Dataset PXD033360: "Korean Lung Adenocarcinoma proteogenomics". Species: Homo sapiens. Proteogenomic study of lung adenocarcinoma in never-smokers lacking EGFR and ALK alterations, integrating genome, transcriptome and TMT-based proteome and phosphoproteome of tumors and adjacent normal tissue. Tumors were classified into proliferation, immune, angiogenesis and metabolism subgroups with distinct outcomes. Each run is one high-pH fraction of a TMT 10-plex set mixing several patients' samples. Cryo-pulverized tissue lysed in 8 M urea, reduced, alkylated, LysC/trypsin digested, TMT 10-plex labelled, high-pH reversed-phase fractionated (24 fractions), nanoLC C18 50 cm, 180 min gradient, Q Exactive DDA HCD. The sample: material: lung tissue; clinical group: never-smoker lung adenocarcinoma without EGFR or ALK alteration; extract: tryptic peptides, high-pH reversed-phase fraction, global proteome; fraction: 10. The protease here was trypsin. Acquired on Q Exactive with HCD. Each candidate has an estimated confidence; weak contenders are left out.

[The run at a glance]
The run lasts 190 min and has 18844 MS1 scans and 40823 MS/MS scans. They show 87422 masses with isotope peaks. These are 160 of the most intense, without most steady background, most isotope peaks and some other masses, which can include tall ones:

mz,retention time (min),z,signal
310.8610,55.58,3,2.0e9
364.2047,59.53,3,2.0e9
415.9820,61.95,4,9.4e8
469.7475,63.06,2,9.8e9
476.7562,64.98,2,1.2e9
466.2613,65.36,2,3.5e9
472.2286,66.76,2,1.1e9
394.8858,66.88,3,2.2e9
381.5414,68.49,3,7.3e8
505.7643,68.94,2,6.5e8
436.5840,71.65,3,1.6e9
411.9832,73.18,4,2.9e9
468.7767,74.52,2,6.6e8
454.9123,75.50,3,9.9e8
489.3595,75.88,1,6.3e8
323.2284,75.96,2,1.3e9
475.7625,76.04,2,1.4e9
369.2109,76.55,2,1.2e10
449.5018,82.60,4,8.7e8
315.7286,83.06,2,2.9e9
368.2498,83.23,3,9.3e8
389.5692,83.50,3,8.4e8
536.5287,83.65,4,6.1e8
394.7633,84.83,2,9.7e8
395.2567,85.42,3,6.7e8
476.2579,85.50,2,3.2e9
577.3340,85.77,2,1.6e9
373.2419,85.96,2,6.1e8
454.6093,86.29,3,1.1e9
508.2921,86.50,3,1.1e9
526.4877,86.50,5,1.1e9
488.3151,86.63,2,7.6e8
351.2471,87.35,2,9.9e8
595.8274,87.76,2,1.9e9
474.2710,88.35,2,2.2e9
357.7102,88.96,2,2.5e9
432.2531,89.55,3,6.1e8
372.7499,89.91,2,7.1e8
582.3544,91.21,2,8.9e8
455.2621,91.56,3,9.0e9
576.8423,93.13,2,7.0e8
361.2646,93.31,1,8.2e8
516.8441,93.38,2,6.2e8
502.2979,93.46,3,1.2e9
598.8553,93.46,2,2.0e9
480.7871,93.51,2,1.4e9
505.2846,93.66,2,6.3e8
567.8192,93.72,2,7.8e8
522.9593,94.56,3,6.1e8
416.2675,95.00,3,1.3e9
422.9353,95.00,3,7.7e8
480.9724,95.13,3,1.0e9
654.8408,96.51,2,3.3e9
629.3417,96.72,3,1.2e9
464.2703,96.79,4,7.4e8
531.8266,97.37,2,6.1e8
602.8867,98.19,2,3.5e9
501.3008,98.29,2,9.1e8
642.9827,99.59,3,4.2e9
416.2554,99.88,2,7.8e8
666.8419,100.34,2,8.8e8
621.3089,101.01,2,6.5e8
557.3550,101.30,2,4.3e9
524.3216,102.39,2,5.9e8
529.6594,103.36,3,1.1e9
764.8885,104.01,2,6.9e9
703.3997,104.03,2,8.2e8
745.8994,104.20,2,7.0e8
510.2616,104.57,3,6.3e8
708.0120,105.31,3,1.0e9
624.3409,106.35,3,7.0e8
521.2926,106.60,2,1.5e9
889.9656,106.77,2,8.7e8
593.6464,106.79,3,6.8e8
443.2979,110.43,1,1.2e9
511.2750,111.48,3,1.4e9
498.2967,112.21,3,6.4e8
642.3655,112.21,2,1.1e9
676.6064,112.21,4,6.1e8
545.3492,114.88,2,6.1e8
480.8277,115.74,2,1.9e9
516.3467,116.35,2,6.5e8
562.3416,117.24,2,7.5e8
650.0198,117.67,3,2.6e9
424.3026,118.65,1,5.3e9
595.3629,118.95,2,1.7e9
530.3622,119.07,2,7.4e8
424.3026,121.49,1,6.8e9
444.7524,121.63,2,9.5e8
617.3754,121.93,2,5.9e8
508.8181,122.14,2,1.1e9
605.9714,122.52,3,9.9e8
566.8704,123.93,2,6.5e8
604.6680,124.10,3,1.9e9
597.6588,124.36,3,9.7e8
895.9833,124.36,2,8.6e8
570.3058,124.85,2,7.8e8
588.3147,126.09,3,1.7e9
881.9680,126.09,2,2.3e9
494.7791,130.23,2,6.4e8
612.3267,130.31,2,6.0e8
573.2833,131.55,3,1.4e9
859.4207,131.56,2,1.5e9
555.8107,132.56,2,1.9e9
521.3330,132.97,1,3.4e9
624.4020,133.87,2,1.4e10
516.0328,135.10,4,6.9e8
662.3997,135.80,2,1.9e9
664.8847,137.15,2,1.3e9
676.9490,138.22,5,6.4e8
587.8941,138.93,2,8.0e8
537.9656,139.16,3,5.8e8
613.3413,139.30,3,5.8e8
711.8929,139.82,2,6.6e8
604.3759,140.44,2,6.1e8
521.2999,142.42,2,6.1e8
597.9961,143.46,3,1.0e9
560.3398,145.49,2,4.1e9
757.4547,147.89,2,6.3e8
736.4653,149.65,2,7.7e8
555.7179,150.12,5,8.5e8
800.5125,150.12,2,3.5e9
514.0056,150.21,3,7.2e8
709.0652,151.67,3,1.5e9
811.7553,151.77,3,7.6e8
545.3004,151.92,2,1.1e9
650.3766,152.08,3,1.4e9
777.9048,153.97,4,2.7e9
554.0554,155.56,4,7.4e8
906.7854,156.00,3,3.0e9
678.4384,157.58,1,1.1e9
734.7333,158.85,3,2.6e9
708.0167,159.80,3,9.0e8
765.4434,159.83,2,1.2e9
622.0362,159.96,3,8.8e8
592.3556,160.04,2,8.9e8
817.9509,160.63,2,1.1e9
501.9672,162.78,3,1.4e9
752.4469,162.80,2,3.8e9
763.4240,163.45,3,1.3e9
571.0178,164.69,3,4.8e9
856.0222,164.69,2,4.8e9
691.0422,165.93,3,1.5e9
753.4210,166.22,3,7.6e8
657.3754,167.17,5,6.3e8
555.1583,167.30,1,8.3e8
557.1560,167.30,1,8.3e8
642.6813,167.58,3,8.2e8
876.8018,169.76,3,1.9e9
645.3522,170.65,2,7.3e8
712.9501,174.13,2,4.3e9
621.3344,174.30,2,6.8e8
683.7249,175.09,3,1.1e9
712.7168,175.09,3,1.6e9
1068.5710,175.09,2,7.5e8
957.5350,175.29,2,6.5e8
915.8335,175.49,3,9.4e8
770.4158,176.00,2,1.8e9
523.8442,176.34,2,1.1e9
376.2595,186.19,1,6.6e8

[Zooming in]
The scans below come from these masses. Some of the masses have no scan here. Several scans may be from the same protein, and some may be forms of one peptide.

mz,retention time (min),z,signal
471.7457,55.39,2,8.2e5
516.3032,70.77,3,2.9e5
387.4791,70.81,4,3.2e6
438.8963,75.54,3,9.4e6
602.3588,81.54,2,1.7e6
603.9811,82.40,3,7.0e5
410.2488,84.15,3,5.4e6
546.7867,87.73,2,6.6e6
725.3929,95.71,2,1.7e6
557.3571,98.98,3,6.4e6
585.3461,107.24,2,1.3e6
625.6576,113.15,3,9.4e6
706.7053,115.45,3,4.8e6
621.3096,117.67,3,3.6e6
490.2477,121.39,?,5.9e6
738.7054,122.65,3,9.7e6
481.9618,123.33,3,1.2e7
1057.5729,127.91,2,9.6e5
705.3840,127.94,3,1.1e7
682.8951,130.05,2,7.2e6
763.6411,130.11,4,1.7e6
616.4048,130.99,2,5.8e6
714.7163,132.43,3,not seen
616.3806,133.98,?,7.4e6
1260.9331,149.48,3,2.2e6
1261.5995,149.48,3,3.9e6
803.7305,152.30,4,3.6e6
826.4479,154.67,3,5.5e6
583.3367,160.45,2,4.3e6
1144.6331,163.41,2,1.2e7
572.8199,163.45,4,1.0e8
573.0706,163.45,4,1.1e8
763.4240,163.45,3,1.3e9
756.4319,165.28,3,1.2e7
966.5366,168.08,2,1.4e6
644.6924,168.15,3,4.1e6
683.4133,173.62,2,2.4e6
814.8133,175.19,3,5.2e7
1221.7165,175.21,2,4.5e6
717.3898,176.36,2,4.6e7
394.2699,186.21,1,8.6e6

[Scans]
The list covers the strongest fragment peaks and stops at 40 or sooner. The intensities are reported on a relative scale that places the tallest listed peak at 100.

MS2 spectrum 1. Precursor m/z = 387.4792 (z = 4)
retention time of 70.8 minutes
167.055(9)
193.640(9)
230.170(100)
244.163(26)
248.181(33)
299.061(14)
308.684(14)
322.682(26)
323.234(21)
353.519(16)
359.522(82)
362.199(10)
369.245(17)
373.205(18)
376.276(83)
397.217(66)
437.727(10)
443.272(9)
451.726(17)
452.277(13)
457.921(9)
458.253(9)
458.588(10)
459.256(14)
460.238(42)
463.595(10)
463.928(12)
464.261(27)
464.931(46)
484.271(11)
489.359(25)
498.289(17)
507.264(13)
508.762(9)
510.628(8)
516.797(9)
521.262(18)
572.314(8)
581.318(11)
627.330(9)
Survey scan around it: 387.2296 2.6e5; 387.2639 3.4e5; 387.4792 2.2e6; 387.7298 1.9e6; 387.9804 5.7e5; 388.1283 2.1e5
Potential peptides:
* (tmt)-REEEERIK(tmt): 0.95
From: Eukaryotic translation initiation factor 5B (EIF5B, O60841)
Peak labels:
193.640: b1^2
230.170: whole tag
322.682: b3^2
323.234: y3^2
353.519: b6^3
376.276: y1
443.272: y5-H2O^2
451.726: b5^2
452.277: y5^2
489.359: y2
498.289: b2-NH3
516.797: y6^2
521.262: b6-NH3^2
572.314: y7-H2O^2
581.318: y7^2
627.330: b3-NH3

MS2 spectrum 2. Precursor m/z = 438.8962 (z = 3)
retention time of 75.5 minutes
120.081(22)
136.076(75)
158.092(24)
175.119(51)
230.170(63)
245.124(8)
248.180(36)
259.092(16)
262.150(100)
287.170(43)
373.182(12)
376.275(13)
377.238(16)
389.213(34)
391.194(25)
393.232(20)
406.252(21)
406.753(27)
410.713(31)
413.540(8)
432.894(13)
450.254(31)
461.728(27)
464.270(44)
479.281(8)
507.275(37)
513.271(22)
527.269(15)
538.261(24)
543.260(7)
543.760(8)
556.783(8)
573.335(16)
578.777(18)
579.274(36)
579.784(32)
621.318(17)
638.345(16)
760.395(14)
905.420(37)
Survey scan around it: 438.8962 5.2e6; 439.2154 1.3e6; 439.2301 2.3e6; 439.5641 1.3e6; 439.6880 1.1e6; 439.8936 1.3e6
Potential peptides:
* (tmt)-YGGNRFESR: 0.99
From: Cold-inducible RNA-binding protein (CIRBP, Q14011)
Peak labels:
120.081: immonium F
136.076: immonium Y
158.092: y1-NH3
175.119: y1
230.170: whole tag
245.124: y2-NH3
262.150: y2
373.182: y3-H2O
389.213: b5^2
391.194: y3
393.232: b1
432.894: prec-H2O^3
450.254: b2
461.728: y8^2
479.281: a3
507.275: b3
527.269: b7^2
538.261: y4
621.318: b4
760.395: b5-NH3
905.420: y8-NH3

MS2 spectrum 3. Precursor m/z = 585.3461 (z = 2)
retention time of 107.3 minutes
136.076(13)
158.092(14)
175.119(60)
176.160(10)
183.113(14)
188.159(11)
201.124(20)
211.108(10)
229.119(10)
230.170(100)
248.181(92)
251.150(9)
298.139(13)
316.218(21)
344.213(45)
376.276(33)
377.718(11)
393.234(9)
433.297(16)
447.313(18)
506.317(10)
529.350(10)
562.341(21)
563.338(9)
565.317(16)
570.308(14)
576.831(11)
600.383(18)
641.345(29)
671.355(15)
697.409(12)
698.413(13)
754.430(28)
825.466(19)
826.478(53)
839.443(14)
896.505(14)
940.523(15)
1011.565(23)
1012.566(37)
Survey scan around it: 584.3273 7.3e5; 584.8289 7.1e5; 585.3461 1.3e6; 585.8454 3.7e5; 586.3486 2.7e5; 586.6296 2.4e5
Potential peptides:
* (tmt)-NPEALAAVR: 0.99
From: Prostacyclin synthase (PTGIS, Q16647)
Peak labels:
158.092: y1-NH3
175.119: y1
230.170: whole tag
298.139: internal PEA
316.218: a1
344.213: b1
529.350: y5
570.308: b3
576.831: prec-NH3^2
600.383: y6
641.345: b4
754.430: b5
825.466: b6
826.478: y8
896.505: b7

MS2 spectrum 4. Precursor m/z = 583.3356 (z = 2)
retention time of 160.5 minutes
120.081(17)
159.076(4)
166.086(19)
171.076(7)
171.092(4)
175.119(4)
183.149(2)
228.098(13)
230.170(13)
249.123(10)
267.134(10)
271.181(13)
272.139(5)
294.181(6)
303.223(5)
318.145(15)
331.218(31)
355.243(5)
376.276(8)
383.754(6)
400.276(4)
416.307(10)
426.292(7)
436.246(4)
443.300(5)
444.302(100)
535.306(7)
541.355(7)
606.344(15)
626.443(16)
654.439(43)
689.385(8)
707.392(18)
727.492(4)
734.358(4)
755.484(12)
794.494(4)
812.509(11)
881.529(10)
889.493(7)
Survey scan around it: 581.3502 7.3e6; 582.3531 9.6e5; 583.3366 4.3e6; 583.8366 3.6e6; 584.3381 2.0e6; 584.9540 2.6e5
Potential peptides:
* (tmt)-TLPLTGSTF: 0.99
From: Double-stranded RNA-specific adenosine deaminase (ADAR, P55265)
Peak labels:
120.081: immonium F
159.076: internal TG
166.086: y1
230.170: whole tag
249.123: y2-H2O
267.134: y2
303.223: a1
331.218: b1
416.307: a2
426.292: b2-H2O
444.302: b2
541.355: b3
626.443: a4
654.439: b4
727.492: a5
755.484: b5
794.494: b6-H2O
812.509: b6
881.529: b7-H2O

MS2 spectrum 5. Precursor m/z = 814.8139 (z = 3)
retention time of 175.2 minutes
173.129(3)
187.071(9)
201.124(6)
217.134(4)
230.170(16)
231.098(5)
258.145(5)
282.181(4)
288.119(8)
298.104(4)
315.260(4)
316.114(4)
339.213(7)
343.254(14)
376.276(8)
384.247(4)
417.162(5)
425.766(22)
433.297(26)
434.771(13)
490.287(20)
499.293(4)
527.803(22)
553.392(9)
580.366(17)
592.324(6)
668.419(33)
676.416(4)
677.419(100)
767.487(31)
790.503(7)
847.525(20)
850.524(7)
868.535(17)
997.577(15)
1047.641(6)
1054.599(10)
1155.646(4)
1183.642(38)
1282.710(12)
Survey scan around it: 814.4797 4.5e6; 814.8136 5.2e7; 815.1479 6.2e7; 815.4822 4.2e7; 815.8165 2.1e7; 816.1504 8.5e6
Potential peptides:
* (tmt)-LPIDVTEGEVISLGLPFGK(tmt): 0.99
From: Polypyrimidine tract-binding protein 1 (PTBP1, P26599)
Peak labels:
173.129: internal VT-CO
187.071: internal EG
201.124: internal VT
230.170: whole tag
231.098: internal TE
258.145: internal SLG
288.119: internal TEG
298.104: internal EGE-H2O
315.260: a1
316.114: internal EGE
339.213: y4^2
343.254: b1
376.276: y1
417.162: internal TEGE
433.297: y2
553.392: b3
580.366: y3
668.419: b4
677.419: y4
767.487: b5
790.503: y5
847.525: y6
850.524: b6-H2O
868.535: b6
997.577: b7
1047.641: y8
1054.599: b8
1155.646: a9
1183.642: b9
1282.710: b10

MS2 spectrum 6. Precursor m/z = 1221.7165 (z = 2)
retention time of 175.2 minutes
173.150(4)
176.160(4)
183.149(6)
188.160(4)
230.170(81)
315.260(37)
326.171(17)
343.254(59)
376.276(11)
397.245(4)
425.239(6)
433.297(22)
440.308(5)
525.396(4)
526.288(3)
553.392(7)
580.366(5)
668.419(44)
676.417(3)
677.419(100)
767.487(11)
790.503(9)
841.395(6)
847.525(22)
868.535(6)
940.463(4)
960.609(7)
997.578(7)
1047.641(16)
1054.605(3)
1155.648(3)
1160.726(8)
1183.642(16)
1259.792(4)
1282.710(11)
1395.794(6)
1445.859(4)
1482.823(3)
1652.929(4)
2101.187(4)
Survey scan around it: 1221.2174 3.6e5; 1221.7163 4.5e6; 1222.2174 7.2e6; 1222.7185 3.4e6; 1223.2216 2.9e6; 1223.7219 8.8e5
Same neutral mass as scan 5, at another charge and at about the same time. The peaks in common include scan 5's b10, y1, y2, y3, y4, y5, y6 and y8.
Potential peptides:
* (tmt)-LPIDVTEGEVISLGLPFGK(tmt): 0.99
From: Polypyrimidine tract-binding protein 1 (PTBP1, P26599)
Peak labels:
230.170: whole tag
315.260: a1
326.171: internal PID
343.254: b1
376.276: y1
425.239: internal PIDV
433.297: y2
440.308: b2
525.396: a3
526.288: internal PIDVT
553.392: b3
580.366: y3
668.419: b4
677.419: y4
767.487: b5
790.503: y5
847.525: y6
868.535: b6
960.609: y7
997.578: b7
1047.641: y8
1054.605: b8
1155.648: a9
1160.726: y9
1183.642: b9
1259.792: y10
1282.710: b10
1395.794: b11
1445.859: y12
1482.823: b12
1652.929: b14

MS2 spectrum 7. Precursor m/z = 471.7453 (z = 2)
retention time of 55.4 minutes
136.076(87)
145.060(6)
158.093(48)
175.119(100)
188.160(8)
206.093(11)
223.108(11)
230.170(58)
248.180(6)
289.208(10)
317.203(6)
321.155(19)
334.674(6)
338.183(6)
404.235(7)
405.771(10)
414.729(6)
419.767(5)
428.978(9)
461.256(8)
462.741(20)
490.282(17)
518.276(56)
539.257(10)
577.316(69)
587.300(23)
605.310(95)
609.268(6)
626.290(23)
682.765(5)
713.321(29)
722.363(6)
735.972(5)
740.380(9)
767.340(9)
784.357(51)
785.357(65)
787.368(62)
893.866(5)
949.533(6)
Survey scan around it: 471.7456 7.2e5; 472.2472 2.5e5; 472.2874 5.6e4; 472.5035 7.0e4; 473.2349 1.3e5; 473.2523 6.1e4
Potential peptides:
* (tmt)-SSGGSYR: 0.98
From: Cold-inducible RNA-binding protein (CIRBP, Q14011)
Peak labels:
136.076: immonium Y
145.060: internal SG
158.093: y1-NH3
175.119: y1
230.170: whole tag
289.208: a1
317.203: b1
321.155: y2-NH3
338.183: y2
404.235: b2
461.256: b3
462.741: prec-H2O^2
490.282: a4
518.276: b4
539.257: y5
577.316: a5
587.300: b5-H2O
605.310: b5
609.268: y6-NH3
626.290: y6

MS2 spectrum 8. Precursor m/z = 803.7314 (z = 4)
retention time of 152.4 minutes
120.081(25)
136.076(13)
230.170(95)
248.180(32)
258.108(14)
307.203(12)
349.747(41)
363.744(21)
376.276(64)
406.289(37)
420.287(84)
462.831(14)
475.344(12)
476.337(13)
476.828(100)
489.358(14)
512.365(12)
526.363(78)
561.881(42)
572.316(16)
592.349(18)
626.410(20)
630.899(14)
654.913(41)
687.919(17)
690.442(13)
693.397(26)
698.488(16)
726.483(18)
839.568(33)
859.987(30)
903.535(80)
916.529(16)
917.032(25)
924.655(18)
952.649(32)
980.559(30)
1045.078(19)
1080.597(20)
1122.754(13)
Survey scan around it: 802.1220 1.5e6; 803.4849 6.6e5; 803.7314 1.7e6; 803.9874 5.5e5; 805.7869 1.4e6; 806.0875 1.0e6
Potential peptides: none found

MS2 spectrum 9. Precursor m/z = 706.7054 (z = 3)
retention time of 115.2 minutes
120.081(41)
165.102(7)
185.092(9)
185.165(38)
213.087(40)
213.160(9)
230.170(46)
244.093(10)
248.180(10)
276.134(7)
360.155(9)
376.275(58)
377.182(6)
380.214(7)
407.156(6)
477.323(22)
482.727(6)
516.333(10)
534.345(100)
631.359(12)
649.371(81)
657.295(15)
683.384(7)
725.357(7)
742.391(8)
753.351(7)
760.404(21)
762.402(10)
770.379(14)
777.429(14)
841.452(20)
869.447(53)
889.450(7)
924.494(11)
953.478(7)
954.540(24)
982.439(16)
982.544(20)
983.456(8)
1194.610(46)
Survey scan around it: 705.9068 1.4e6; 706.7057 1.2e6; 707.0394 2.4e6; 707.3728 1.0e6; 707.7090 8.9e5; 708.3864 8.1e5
Potential peptides:
* VIQEGRGELPDFQDGTK(tmt): 0.99
From: AH receptor-interacting protein (AIP, O00170)
Peak labels:
120.081: immonium F
185.092: internal PD-CO
185.165: a2
213.087: internal PD
213.160: b2
230.170: whole tag
244.093: internal QD
276.134: internal FQ
360.155: internal PDF
376.275: y1
380.214: y5-H2O^2
477.323: y2
516.333: y3-H2O
534.345: y3
631.359: y4-H2O
649.371: y4
683.384: b6
760.404: y5-NH3
777.429: y5
841.452: a8
869.447: b8
889.450: y14^2
924.494: y6
953.478: y15^2
1194.610: b11

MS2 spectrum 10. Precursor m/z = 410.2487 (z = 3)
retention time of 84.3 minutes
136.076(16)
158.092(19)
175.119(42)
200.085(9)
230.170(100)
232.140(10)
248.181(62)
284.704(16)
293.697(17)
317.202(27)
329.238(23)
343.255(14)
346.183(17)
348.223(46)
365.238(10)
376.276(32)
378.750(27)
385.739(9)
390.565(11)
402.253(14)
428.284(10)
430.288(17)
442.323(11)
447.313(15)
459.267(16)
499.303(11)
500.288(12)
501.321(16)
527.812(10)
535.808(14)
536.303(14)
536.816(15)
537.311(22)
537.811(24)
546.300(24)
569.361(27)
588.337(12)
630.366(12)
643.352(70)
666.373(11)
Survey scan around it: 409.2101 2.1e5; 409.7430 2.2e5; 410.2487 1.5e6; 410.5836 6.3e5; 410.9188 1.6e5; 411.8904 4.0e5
Potential peptides:
* (tmt)-SLRPSLNGR: 0.99
From: Filamin A-interacting protein 1-like (FILIP1L, Q4L180)
Peak labels:
158.092: y1-NH3
175.119: y1
230.170: whole tag
232.140: y2
293.697: b3^2
317.202: b1
346.183: y3
385.739: b5^2
430.288: b2
459.267: y4
499.303: b7^2
527.812: b8^2
546.300: y5
569.361: b3-NH3
643.352: y6

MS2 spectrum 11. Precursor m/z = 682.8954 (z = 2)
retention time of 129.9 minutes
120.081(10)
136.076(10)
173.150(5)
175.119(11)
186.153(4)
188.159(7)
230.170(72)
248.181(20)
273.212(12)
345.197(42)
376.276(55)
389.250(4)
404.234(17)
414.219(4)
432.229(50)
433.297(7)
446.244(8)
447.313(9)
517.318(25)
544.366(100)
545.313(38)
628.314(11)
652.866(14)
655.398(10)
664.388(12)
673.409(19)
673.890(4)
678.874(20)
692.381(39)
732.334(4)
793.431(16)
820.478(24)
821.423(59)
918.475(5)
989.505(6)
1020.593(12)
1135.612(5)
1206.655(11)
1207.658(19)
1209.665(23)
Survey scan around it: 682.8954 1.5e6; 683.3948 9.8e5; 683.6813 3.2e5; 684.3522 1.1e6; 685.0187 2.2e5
Potential peptides:
* (tmt)-DSIFEPAK(tmt): 0.99
From: Double-stranded RNA-specific adenosine deaminase (ADAR, P55265)
Peak labels:
120.081: immonium F
230.170: whole tag
345.197: b1
376.276: y1
404.234: a2
414.219: b2-H2O
432.229: b2
447.313: y2
517.318: a3
544.366: y3
545.313: b3
655.398: y4-H2O
664.388: a4
673.409: y4
673.890: prec-H2O^2
692.381: b4
793.431: a5
820.478: y5
821.423: b5
918.475: b6
989.505: b7
1020.593: y7

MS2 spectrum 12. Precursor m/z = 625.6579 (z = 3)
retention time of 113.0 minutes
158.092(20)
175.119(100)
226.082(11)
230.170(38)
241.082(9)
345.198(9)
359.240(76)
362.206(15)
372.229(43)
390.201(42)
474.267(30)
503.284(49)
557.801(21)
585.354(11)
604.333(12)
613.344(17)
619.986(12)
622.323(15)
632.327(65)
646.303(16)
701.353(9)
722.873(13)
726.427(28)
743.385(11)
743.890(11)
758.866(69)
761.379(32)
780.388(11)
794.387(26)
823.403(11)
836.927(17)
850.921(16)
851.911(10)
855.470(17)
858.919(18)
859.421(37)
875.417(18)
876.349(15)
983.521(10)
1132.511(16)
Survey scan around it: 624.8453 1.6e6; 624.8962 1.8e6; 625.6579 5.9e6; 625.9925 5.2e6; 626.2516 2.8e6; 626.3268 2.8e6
Potential peptides:
* (tmt)-C(cam)LEENQELRDAIR: 0.99
From: NF-kappa-B essential modulator (IKBKG, Q9Y6K9)
Peak labels:
158.092: y1-NH3
175.119: y1
230.170: whole tag
359.240: y3
362.206: a1
372.229: y6^2
390.201: b1
474.267: y4
503.284: b2
557.801: y9^2
604.333: a3
613.344: y5-NH3
619.986: prec-NH3^3
622.323: y10^2
632.327: b3
701.353: b9^2
726.427: y6-NH3
743.385: y12^2
743.890: y12^2 iso1
758.866: b10^2
794.387: b11^2
850.921: b12^2
855.470: y7-NH3
875.417: b5
983.521: y8-NH3
1132.511: b7

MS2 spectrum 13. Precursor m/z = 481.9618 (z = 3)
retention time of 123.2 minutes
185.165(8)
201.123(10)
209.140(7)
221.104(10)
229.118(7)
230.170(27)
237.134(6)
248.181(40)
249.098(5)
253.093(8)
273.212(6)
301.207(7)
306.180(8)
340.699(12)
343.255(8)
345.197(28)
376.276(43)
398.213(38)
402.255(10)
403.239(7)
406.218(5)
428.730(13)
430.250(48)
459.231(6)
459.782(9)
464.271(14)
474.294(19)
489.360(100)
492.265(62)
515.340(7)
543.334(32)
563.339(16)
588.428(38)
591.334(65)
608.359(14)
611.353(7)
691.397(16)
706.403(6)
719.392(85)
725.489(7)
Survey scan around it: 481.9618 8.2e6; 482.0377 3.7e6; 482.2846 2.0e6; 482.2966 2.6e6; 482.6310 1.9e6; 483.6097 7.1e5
Potential peptides:
* (tmt)-DFVQHVLK(tmt): 0.99
From: Beta-1,3-galactosyl-O-glycosyl-glycoprotein beta-1,6-N-acetylglucosaminyltransferase 3 (GCNT3, O95395)
Peak labels:
209.140: internal HV-CO
230.170: whole tag
237.134: internal HV
345.197: b1
376.276: y1
428.730: b5^2
464.271: a2
489.360: y2
492.265: b2
563.339: a3
588.428: y3
591.334: b3
691.397: a4
719.392: b4
725.489: y4

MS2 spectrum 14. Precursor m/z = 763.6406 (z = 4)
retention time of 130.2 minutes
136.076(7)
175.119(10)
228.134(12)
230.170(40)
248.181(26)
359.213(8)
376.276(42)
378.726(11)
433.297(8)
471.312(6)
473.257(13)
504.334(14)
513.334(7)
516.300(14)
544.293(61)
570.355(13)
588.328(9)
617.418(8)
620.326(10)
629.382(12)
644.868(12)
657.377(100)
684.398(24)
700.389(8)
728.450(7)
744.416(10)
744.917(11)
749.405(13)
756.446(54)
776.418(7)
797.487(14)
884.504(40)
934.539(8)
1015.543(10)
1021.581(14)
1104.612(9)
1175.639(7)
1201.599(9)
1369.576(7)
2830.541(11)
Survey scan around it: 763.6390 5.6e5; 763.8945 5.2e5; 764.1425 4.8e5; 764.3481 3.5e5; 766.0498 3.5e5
Potential peptides:
* (tmt)-ENALVQMADGNQAQLAM(ox)SHLNGHK(tmt): 0.99
From: Polypyrimidine tract-binding protein 1 (PTBP1, P26599)
Peak labels:
228.134: internal VQ
230.170: whole tag
359.213: b1
376.276: y1
473.257: b2
513.334: y2
516.300: a3
544.293: b3
570.355: y3
588.328: y9-CH4SO^2
620.326: y9^2
629.382: a4
657.377: b4
684.398: y4
728.450: a5
744.416: y12-CH4SO^2
744.917: y12-CH4SO^2 iso1
756.446: b5
776.418: y12^2
797.487: y5
884.504: b6
934.539: y6
1015.543: b7
1021.581: y7
1104.612: y8-CH4SO
1201.599: b9

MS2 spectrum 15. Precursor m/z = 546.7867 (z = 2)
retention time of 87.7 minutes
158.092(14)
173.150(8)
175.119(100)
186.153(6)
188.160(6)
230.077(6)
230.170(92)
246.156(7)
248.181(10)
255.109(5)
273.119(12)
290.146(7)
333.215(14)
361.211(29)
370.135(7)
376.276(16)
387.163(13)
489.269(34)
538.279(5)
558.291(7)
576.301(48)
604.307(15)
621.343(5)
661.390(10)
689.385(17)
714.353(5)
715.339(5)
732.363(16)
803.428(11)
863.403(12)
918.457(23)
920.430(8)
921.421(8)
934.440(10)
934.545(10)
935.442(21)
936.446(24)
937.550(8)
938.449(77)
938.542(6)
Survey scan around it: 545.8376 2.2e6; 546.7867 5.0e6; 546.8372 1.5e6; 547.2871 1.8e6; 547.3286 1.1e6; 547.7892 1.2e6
Potential peptides:
* (tmt)-MQSLNDR: 0.99
From: Keratin, type I cytoskeletal 18 (KRT18, P05783) (or a close relative)
Peak labels:
158.092: y1-NH3
175.119: y1
230.077: internal ND
230.170: whole tag
273.119: y2-NH3
290.146: y2
333.215: a1
361.211: b1
387.163: y3-NH3
489.269: b2
538.279: prec-NH3^2
558.291: b3-H2O
576.301: b3
604.307: y5
661.390: a4
689.385: b4
714.353: y6-H2O
715.339: y6-NH3
732.363: y6
803.428: b5
918.457: b6

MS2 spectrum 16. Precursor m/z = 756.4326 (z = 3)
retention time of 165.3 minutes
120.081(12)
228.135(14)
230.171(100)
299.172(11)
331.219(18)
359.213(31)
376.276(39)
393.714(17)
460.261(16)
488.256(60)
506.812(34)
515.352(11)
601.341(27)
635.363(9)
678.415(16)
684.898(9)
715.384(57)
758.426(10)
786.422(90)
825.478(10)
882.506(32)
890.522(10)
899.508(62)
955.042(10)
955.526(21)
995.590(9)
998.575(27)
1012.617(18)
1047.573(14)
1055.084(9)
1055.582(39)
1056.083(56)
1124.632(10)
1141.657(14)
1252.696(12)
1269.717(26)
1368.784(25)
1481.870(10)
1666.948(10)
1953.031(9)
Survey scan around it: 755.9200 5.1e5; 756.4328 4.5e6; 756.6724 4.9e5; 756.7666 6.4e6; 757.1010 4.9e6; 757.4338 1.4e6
Potential peptides:
* (tmt)-EEINALVQELGFYRK(tmt): 0.99
From: Selenoprotein M (SELENOM, Q8WWX9)
Peak labels:
120.081: immonium F
228.135: internal IN
230.171: whole tag
299.172: internal INA
331.219: a1
359.213: b1
376.276: y1
460.261: a2
488.256: b2
506.812: y6^2
515.352: y2-NH3
601.341: b3
635.363: y8^2
678.415: y3-NH3
684.898: y9^2
715.384: b4
758.426: a5
786.422: b5
825.478: y4-NH3
882.506: y5-NH3
890.522: y13^2
899.508: b6
955.042: y14^2
995.590: y6-NH3
998.575: b7
1012.617: y6
1124.632: y7-NH3
1141.657: y7
1252.696: y8-NH3
1269.717: y8
1481.870: y10
1666.948: y12

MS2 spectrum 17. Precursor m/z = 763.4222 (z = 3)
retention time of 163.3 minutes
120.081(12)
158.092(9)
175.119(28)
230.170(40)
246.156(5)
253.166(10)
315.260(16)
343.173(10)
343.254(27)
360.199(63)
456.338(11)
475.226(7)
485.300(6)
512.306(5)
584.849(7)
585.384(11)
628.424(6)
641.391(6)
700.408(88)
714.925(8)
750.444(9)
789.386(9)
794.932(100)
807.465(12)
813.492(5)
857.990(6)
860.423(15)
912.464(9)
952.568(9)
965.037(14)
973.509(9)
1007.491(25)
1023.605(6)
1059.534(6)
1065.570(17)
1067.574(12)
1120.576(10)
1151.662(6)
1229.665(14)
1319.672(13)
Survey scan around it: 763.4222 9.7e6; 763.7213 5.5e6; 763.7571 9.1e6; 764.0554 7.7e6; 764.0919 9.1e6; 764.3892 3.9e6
Potential peptides:
* (tmt)-IIEDLRAQIFANTVDNAR: 0.99
From: Keratin, type I cytoskeletal 18 (KRT18, P05783) (or a close relative)
Peak labels:
120.081: immonium F
158.092: y1-NH3
175.119: y1
230.170: whole tag
246.156: y2
315.260: a1
343.173: y3-NH3
343.254: b1
360.199: y3
456.338: b2
475.226: y4
485.300: b6^2
512.306: b7-NH3^2
584.849: b8^2
585.384: b3
641.391: b9^2
700.408: b4
714.925: b10^2
750.444: b11^2
789.386: y7
794.932: y14^2
807.465: b12^2
813.492: b5
857.990: b13^2
860.423: y8
952.568: b6-NH3
965.037: b15^2
973.509: y17^2
1007.491: y9
1023.605: b7-NH3
1120.576: y10
1151.662: b8-NH3
1319.672: y12

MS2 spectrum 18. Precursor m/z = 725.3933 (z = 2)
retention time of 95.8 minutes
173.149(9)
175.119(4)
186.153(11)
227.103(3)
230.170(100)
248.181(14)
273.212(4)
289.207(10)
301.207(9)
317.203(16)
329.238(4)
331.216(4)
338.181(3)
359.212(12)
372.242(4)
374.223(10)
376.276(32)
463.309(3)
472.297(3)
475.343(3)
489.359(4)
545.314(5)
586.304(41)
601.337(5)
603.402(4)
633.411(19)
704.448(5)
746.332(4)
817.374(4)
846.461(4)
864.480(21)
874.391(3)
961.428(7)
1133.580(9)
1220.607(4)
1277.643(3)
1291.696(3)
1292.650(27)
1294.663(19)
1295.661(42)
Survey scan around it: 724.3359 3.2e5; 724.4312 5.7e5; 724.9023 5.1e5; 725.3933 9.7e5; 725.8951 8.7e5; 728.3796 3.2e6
Potential peptides:
* (tmt)-SGPDC(cam)AGSLK(tmt): 0.99
From: Synaptopodin-2 (SYNPO2, Q9UMS6)
Peak labels:
230.170: whole tag
289.207: a1
317.203: b1
374.223: b2
376.276: y1
489.359: y2
586.304: b4
633.411: y4
704.448: y5
746.332: b5
817.374: b6
846.461: y6-H2O
864.480: y6
874.391: b7
961.428: b8
1133.580: y9

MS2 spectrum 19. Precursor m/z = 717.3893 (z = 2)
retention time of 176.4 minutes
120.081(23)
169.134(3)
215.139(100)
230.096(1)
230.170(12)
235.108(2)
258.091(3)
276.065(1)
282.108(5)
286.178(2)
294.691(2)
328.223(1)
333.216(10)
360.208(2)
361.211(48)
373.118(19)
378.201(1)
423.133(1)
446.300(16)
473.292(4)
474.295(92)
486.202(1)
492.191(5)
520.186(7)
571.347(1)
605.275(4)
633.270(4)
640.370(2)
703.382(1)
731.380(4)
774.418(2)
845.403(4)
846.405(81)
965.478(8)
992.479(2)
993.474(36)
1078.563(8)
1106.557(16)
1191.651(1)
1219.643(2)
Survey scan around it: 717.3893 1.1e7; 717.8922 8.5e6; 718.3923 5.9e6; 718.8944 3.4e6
Potential peptides:
* (tmt)-MIPC(cam)DFLIPV: 0.99
From: Glucose-6-phosphate isomerase (GPI, P06744)
Peak labels:
120.081: immonium F
215.139: y2
230.096: internal PC(cam)-CO
230.170: whole tag
258.091: internal PC(cam)
276.065: internal C(cam)D
328.223: y3
333.216: a1
361.211: b1
373.118: internal PC(cam)D
423.133: internal C(cam)DF
446.300: a2
474.295: b2
486.202: internal IPC(cam)D
520.186: internal PC(cam)DF
571.347: b3
633.270: internal PC(cam)DFL
703.382: a4
731.380: b4
846.405: b5
965.478: a6
993.474: b6
1078.563: a7
1106.557: b7
1191.651: a8
1219.643: b8

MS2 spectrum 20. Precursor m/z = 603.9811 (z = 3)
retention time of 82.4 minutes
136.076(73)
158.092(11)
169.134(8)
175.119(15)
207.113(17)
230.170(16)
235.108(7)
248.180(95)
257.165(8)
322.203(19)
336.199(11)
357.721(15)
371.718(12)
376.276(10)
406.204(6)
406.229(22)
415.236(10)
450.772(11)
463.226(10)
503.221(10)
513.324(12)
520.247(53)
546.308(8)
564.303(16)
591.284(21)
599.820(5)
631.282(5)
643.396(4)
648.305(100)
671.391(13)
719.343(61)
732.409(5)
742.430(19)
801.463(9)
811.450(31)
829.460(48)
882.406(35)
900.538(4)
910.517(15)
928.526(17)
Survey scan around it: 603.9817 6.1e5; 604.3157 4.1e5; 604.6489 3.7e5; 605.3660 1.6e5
Potential peptides:
* (tmt)-PVSSAASVYAGAGGSGSR: 0.99
From: Keratin, type I cytoskeletal 18 (KRT18, P05783) (or a close relative)
Peak labels:
136.076: immonium Y
158.092: y1-NH3
175.119: y1
207.113: internal YA-CO
230.170: whole tag
235.108: internal YA
406.204: y4
463.226: y5
503.221: y6-NH3
513.324: b3
520.247: y6
591.284: y7
631.282: y8-NH3
643.396: a5
648.305: y8
671.391: b5
719.343: y9
742.430: b6
801.463: a7
811.450: b7-H2O
829.460: b7
882.406: y10
900.538: a8
910.517: b8-H2O
928.526: b8

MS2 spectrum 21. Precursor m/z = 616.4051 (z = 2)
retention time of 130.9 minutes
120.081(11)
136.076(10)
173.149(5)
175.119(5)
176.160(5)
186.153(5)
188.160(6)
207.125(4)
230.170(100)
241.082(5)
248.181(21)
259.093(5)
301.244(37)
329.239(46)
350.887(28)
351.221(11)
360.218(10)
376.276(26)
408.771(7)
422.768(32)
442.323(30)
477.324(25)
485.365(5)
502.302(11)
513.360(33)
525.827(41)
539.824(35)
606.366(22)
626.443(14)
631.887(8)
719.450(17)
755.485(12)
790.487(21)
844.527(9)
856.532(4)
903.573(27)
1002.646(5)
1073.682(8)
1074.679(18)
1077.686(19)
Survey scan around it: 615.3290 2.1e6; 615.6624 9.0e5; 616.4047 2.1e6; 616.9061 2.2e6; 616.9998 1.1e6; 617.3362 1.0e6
Potential peptides:
* (tmt)-VLAIETK(tmt): 0.99
From: Gamma-tubulin complex component 2 (TUBGCP2, Q9BSJ2)
Peak labels:
230.170: whole tag
301.244: a1
329.239: b1
351.221: y4-H2O^2
376.276: y1
442.323: b2
477.324: y2
485.365: a3
513.360: b3
606.366: y3
626.443: b4
719.450: y4
755.485: b5
790.487: y5
856.532: b6
903.573: y6

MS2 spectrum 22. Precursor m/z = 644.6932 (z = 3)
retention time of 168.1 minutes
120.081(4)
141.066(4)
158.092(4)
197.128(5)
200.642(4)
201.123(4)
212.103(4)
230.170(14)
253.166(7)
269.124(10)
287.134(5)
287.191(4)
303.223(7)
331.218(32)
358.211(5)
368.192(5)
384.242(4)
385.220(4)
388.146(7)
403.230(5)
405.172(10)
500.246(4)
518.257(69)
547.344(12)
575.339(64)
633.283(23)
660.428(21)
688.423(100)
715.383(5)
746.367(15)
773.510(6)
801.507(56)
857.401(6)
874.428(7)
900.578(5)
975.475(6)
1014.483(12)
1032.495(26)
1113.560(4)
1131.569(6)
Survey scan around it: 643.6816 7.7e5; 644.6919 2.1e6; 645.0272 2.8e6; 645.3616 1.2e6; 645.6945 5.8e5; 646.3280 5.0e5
Potential peptides:
* (tmt)-TPFLLVGTQIDLRDD: 0.99
From: Cell division control protein 42 homolog (CDC42, P60953)
Peak labels:
120.081: immonium F
230.170: whole tag
269.124: internal GTQ-H2O
287.134: internal GTQ
303.223: a1
331.218: b1
358.211: internal PFL
385.220: internal DLR
388.146: y3-NH3
405.172: y3
500.246: y4-H2O
518.257: y4
547.344: a3
575.339: b3
633.283: y5
660.428: a4
688.423: b4
746.367: y6
773.510: a5
801.507: b5
857.401: y7-NH3
874.428: y7
900.578: b6
975.475: y8
1014.483: y9-H2O
1032.495: y9
1113.560: y10-H2O
1131.569: y10

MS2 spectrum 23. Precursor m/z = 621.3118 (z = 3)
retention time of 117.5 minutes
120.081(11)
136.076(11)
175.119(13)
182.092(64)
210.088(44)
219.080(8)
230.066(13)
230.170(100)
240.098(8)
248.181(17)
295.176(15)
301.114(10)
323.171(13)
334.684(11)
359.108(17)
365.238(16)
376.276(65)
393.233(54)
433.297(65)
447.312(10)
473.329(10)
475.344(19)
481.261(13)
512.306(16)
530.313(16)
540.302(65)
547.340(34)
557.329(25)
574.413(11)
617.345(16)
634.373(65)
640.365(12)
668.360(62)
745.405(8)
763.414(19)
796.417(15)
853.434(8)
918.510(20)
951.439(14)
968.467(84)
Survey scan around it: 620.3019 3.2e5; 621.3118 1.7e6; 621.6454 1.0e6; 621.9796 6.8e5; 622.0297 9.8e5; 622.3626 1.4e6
Potential peptides:
* (tmt)-YFQQGDMESNGK(tmt): 0.99
From: Glucose-6-phosphate isomerase (GPI, P06744)
Peak labels:
120.081: immonium F
136.076: immonium Y
230.170: whole tag
301.114: internal QGD
365.238: a1
376.276: y1
393.233: b1
433.297: y2
512.306: a2
530.313: y3-NH3
540.302: b2
547.340: y3
617.345: y4-NH3
634.373: y4
640.365: a3
668.360: b3
745.405: y5-H2O
763.414: y5
796.417: b4
853.434: b5
951.439: b6-NH3
968.467: b6

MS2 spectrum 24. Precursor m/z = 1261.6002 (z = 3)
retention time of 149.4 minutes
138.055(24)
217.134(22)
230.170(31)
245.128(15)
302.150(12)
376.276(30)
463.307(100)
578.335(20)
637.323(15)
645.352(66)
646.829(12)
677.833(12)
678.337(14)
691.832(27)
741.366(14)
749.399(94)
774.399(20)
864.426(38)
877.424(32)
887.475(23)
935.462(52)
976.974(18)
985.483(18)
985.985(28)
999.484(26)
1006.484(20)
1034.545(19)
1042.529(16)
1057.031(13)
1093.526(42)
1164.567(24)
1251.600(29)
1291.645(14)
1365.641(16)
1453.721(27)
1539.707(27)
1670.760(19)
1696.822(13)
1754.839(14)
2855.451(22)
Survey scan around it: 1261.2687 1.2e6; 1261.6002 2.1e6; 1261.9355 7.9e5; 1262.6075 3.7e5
Potential peptides:
* (tmt)-RGSDELFSTC(cam)VTNGPFIMSSNSASAAN(deam)GNDSK(tmt) via the M+2 peak: 0.90
From: Polypyrimidine tract-binding protein 1 (PTBP1, P26599)
Peak labels:
217.134: internal PF-CO
230.170: whole tag
245.128: internal PF
302.150: internal GPF
376.276: y1
463.307: y2
578.335: y3
645.352: b4
691.832: b10^2
741.366: b11^2
749.399: y5
774.399: b5
864.426: y6
877.424: b14^2
887.475: b6
935.462: y7
999.484: b16^2
1034.545: b7
1093.526: y9
1164.567: y10
1251.600: y11
1365.641: y12
1539.707: y14
1670.760: y15
1696.822: b13

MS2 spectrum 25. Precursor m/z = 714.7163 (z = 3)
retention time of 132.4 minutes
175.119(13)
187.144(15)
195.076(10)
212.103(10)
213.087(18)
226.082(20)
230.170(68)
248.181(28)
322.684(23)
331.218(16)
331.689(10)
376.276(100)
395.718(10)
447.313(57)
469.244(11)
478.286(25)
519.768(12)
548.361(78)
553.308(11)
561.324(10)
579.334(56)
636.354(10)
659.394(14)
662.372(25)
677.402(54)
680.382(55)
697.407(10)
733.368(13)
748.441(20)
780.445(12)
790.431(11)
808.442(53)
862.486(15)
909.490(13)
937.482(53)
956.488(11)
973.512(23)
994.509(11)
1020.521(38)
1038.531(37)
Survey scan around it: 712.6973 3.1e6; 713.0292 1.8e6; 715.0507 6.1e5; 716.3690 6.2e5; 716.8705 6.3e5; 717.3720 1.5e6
Potential peptides:
* (tmt)-TFTTQETIT(fo)NAETAK(tmt): 0.90
From: Glucose-6-phosphate isomerase (GPI, P06744)
Peak labels:
230.170: whole tag
331.218: b1
376.276: y1
447.313: y2
478.286: b2
548.361: y3
561.324: b3-H2O
579.334: b3
659.394: y4-H2O
662.372: b4-H2O
677.402: y4
680.382: b4
748.441: y5
780.445: a5
790.431: b5-H2O
808.442: b5
862.486: y6
909.490: a6
937.482: b6
973.512: y7-H2O
1020.521: b7-H2O
1038.531: b7

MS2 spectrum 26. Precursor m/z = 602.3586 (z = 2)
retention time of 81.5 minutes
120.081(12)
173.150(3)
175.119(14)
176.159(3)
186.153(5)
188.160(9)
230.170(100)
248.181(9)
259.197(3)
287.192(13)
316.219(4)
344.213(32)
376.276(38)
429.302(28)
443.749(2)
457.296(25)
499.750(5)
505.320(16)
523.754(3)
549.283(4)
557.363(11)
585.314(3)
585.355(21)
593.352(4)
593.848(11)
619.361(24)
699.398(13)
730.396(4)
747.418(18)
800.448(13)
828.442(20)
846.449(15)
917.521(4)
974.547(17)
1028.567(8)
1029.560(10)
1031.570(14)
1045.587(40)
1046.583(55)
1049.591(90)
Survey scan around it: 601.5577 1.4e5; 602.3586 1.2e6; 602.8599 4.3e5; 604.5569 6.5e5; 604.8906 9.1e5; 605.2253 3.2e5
Potential peptides:
* (tmt)-GGIQNEK(tmt): 0.99
From: Keratin, type I cytoskeletal 18 (KRT18, P05783) (or a close relative)
Peak labels:
230.170: whole tag
259.197: a1
287.192: b1
316.219: a2
344.213: b2
376.276: y1
429.302: a3
457.296: b3
505.320: y2
557.363: a4
585.355: b4
593.352: prec-H2O^2
593.848: prec-NH3^2
619.361: y3
699.398: b5
730.396: y4-NH3
747.418: y4
800.448: a6
828.442: b6
917.521: y6

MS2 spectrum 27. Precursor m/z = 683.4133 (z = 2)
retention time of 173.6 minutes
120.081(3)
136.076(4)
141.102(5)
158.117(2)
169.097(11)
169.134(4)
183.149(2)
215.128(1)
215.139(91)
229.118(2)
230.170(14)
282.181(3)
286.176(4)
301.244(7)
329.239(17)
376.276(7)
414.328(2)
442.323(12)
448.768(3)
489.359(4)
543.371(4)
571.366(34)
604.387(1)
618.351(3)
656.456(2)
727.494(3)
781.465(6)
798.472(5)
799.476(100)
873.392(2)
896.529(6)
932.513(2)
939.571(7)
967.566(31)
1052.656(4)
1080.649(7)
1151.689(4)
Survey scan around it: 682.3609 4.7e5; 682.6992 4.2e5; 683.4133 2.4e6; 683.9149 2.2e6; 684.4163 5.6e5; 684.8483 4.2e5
Potential peptides:
* (tmt)-VLELDPALAPV: 0.99
From: AH receptor-interacting protein (AIP, O00170)
Peak labels:
141.102: internal PA-CO
169.097: internal PA
215.139: y2
229.118: internal LD
230.170: whole tag
282.181: internal PAL
286.176: y3
301.244: a1
329.239: b1
414.328: a2
442.323: b2
543.371: a3
571.366: b3
781.465: b5-H2O
799.476: b5
896.529: b6
939.571: a7
967.566: b7
1052.656: a8
1080.649: b8
1151.689: b9

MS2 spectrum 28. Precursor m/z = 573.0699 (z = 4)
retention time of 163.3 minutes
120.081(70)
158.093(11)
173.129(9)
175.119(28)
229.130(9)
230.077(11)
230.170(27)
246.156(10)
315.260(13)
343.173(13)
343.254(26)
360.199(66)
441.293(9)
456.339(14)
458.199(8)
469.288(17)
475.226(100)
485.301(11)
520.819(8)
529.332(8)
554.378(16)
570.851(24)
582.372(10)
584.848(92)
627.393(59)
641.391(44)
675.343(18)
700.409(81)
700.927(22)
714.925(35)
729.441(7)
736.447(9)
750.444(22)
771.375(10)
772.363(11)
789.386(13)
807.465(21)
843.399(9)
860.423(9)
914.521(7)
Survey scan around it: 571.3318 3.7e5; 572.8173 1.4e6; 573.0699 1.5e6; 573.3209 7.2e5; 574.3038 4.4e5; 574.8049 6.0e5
Potential peptides:
* (tmt)-IIEDLRAQIFANTVDNAR via the M+1 peak: 0.99
From: Keratin, type I cytoskeletal 18 (KRT18, P05783) (or a close relative)
Peak labels:
120.081: immonium F
158.093: y1-NH3
175.119: y1
229.130: y2-NH3
230.077: internal DN
230.170: whole tag
246.156: y2
315.260: a1
343.173: y3-NH3
343.254: b1
360.199: y3
456.339: b2
458.199: y4-NH3
469.288: internal LRAQ
475.226: y4
485.301: b6^2
520.819: b7^2
584.848: b8^2
641.391: b9^2
675.343: y6
700.409: b4
714.925: b10^2
750.444: b11^2
771.375: y7-H2O
772.363: y7-NH3
789.386: y7
807.465: b12^2
843.399: y8-NH3
860.423: y8

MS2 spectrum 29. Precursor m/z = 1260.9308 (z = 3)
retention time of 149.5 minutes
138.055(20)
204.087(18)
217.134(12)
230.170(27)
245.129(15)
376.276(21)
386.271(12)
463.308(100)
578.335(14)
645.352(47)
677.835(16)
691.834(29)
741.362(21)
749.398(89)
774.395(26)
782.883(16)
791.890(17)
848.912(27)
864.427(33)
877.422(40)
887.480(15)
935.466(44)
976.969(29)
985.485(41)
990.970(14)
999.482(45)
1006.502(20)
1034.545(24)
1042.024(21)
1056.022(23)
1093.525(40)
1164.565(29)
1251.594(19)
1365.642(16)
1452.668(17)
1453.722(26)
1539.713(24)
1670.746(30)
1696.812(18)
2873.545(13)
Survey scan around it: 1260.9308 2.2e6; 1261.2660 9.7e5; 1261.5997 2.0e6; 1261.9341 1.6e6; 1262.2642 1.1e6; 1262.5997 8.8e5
Potential peptides:
* (tmt)-RGSDELFSTC(cam)VTNGPFIMSSNSASAAN(deam)GNDSK(tmt): 0.99
From: Polypyrimidine tract-binding protein 1 (PTBP1, P26599)
Peak labels:
217.134: internal PF-CO
230.170: whole tag
245.129: internal PF
376.276: y1
386.271: b1
463.308: y2
578.335: y3
645.352: b4
691.834: b10^2
741.362: b11^2
749.398: y5
774.395: b5
782.883: b12-H2O^2
791.890: b12^2
848.912: b13^2
864.427: y6
877.422: b14^2
887.480: b6
935.466: y7
990.970: b16-NH3^2
999.482: b16^2
1006.502: y8
1034.545: b7
1056.022: b17^2
1093.525: y9
1164.565: y10
1251.594: y11
1365.642: y12
1452.668: y13
1539.713: y14
1670.746: y15
1696.812: b13

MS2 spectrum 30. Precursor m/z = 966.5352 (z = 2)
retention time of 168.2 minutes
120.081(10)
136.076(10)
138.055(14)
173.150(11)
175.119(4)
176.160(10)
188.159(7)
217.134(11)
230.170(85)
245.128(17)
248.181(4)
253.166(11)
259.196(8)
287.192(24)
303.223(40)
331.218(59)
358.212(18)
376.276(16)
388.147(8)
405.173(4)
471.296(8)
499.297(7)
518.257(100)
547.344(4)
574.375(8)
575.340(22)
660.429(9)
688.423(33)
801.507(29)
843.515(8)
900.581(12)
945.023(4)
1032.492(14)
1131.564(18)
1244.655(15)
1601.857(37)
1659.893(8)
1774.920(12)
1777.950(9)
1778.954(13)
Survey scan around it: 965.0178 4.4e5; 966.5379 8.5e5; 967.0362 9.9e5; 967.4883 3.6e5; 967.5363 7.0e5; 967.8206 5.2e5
The same neutral mass as scan 22, in a different charge state and at about the same time. Shared peaks include that scan's b3, b4, b5, b6, y3, y4, y9 and y10.
Potential peptides:
* (tmt)-TPFLLVGTQIDLRDD: 0.99
From: Cell division control protein 42 homolog (CDC42, P60953)
Peak labels:
120.081: immonium F
217.134: internal PF-CO
230.170: whole tag
245.128: internal PF
303.223: a1
331.218: b1
358.212: internal PFL
388.147: y3-NH3
405.173: y3
471.296: internal PFLL
518.257: y4
547.344: a3
575.340: b3
660.429: a4
688.423: b4
801.507: b5
900.581: b6
1032.492: y9
1131.564: y10
1244.655: y11
1601.857: y14

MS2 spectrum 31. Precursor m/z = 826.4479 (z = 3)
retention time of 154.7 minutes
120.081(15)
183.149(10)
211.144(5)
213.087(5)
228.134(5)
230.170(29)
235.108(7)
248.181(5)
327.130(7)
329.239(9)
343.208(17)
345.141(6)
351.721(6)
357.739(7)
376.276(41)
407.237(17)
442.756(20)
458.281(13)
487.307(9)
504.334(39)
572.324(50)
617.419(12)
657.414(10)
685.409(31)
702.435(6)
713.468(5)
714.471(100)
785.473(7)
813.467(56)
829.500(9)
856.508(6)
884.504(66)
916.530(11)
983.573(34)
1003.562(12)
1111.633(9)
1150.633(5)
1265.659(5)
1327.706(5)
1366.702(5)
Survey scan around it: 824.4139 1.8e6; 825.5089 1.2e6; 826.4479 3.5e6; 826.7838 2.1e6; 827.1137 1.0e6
Potential peptides:
* (tmt)-VENLQAVQTDFSSDPLQK(tmt): 0.99
From: Guanine nucleotide-exchange factor SEC12 (PREB, Q9HCU5)
Peak labels:
120.081: immonium F
183.149: internal PL-CO
211.144: internal PL
213.087: internal DP
228.134: internal NL
230.170: whole tag
235.108: internal FS
327.130: internal QTD-H2O
329.239: b1
345.141: internal QTD
357.739: y4^2
376.276: y1
458.281: b2
487.307: y2-NH3
504.334: y2
572.324: b3
617.419: y3
657.414: a4
685.409: b4
714.471: y4
785.473: a5
813.467: b5
829.500: y5
856.508: a6
884.504: b6
916.530: y6
983.573: b7
1003.562: y7
1111.633: b8
1150.633: y8
1265.659: y9
1327.706: b10
1366.702: y10

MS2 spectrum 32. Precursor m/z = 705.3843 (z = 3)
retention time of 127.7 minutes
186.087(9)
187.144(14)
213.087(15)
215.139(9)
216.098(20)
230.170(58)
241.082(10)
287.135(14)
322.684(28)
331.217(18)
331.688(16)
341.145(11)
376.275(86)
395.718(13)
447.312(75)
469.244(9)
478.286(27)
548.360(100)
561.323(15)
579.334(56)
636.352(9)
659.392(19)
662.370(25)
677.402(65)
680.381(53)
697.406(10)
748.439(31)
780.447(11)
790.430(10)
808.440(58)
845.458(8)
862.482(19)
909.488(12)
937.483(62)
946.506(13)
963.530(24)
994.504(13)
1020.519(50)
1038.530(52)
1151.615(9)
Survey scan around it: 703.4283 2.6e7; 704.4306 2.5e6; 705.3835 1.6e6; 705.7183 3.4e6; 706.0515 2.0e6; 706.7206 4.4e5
Compared with scan 25, this peptide measures about 28.00 Da lighter. The peaks in common include that scan's b6, b7, y1, y2, y3, y4, y5 and y6.
Potential peptides:
* (tmt)-TFTTQETITNAETAK(tmt): 0.99
From: Glucose-6-phosphate isomerase (GPI, P06744)
Peak labels:
186.087: internal NA
187.144: internal TI-CO
215.139: internal TI
216.098: internal TN
230.170: whole tag
287.135: internal TNA
331.217: b1
376.275: y1
447.312: y2
478.286: b2
548.360: y3
561.323: b3-H2O
579.334: b3
659.392: y4-H2O
662.370: b4-H2O
677.402: y4
680.381: b4
748.439: y5
780.447: a5
790.430: b5-H2O
808.440: b5
845.458: y6-NH3
862.482: y6
909.488: a6
937.483: b6
946.506: y7-NH3
963.530: y7
1020.519: b7-H2O
1038.530: b7
1151.615: b8

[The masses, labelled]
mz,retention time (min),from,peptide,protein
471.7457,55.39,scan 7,(tmt)-SSGGSYR,CIRBP
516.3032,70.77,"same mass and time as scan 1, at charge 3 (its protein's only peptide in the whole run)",(tmt)-REEEERIK(tmt),EIF5B (rests on one peptide)
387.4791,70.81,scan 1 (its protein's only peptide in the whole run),(tmt)-REEEERIK(tmt),EIF5B (rests on one peptide)
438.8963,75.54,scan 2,(tmt)-YGGNRFESR,CIRBP
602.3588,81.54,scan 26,(tmt)-GGIQNEK(tmt),KRT18 (or a close relative)
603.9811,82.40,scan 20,(tmt)-PVSSAASVYAGAGGSGSR,KRT18 (or a close relative)
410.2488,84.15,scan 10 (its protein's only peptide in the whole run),(tmt)-SLRPSLNGR,FILIP1L (rests on one peptide)
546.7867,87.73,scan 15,(tmt)-MQSLNDR,KRT18 (or a close relative)
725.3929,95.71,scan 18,(tmt)-SGPDC(cam)AGSLK(tmt),SYNPO2
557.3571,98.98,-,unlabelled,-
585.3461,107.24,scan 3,(tmt)-NPEALAAVR,PTGIS
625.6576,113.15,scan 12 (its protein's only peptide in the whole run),(tmt)-C(cam)LEENQELRDAIR,IKBKG (rests on one peptide)
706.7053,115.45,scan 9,VIQEGRGELPDFQDGTK(tmt),AIP
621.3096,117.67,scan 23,(tmt)-YFQQGDMESNGK(tmt),GPI
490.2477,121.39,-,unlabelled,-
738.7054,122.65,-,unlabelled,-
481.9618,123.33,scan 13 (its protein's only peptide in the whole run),(tmt)-DFVQHVLK(tmt),GCNT3 (rests on one peptide)
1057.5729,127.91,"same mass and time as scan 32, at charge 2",(tmt)-TFTTQETITNAETAK(tmt),GPI
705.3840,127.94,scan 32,(tmt)-TFTTQETITNAETAK(tmt),GPI
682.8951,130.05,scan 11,(tmt)-DSIFEPAK(tmt),ADAR
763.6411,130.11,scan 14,(tmt)-ENALVQMADGNQAQLAM(ox)SHLNGHK(tmt),PTBP1
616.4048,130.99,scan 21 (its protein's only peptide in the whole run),(tmt)-VLAIETK(tmt),TUBGCP2 (rests on one peptide)
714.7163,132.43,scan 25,(tmt)-TFTTQETIT(fo)NAETAK(tmt),GPI
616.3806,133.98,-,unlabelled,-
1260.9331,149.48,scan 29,(tmt)-RGSDELFSTC(cam)VTNGPFIMSSNSASAAN(deam)GNDSK(tmt),PTBP1
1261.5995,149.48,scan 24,(tmt)-RGSDELFSTC(cam)VTNGPFIMSSNSASAAN(deam)GNDSK(tmt) via the M+2 peak,PTBP1
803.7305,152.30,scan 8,unlabelled,-
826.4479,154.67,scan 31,(tmt)-VENLQAVQTDFSSDPLQK(tmt),PREB
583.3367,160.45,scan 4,(tmt)-TLPLTGSTF,ADAR
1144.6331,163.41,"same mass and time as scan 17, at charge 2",(tmt)-IIEDLRAQIFANTVDNAR,KRT18 (or a close relative)
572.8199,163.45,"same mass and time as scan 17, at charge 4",(tmt)-IIEDLRAQIFANTVDNAR,KRT18 (or a close relative)
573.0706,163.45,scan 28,(tmt)-IIEDLRAQIFANTVDNAR via the M+1 peak,KRT18 (or a close relative)
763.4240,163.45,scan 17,(tmt)-IIEDLRAQIFANTVDNAR,KRT18 (or a close relative)
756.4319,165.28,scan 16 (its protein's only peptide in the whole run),(tmt)-EEINALVQELGFYRK(tmt),SELENOM (rests on one peptide)
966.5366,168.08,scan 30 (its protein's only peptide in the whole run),(tmt)-TPFLLVGTQIDLRDD,CDC42 (rests on one peptide)
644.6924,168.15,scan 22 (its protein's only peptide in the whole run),(tmt)-TPFLLVGTQIDLRDD,CDC42 (rests on one peptide)
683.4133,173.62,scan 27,(tmt)-VLELDPALAPV,AIP
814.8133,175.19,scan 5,(tmt)-LPIDVTEGEVISLGLPFGK(tmt),PTBP1
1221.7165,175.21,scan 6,(tmt)-LPIDVTEGEVISLGLPFGK(tmt),PTBP1
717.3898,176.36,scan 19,(tmt)-MIPC(cam)DFLIPV,GPI
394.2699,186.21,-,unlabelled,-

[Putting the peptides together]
- Scans 2 and 7: 2 peptides of Cold-inducible RNA-binding protein (CIRBP, Q14011). These scans cover residues 123-131 and 155-161 of its 172 residues.
- Scans 4 and 11: 2 peptides of Double-stranded RNA-specific adenosine deaminase (ADAR, P55265). These scans cover residues 832-840 and 937-944 of its 1226 residues.
- Scans 5, 6, 14, 24 and 29: 3 peptides of Polypyrimidine tract-binding protein 1 (PTBP1, P26599). These scans cover residues 14-45, 66-84 and 401-424 of its 557 residues.
- Scans 9 and 27: 2 peptides of AH receptor-interacting protein (AIP, O00170). These scans cover residues 17-33 and 291-301 of its 330 residues.
- Scans 15, 17, 20, 26 and 28: 4 peptides of Keratin, type I cytoskeletal 18 (KRT18, P05783). These scans cover residues 28-45, 75-81, 84-90 and 132-149 of its 430 residues. 1 of the peptides could also come from a close relative.
- Scans 19, 23, 25 and 32: 3 peptides of Glucose-6-phosphate isomerase (GPI, P06744). These scans cover residues 212-226, 351-362 and 401-410 of its 558 residues.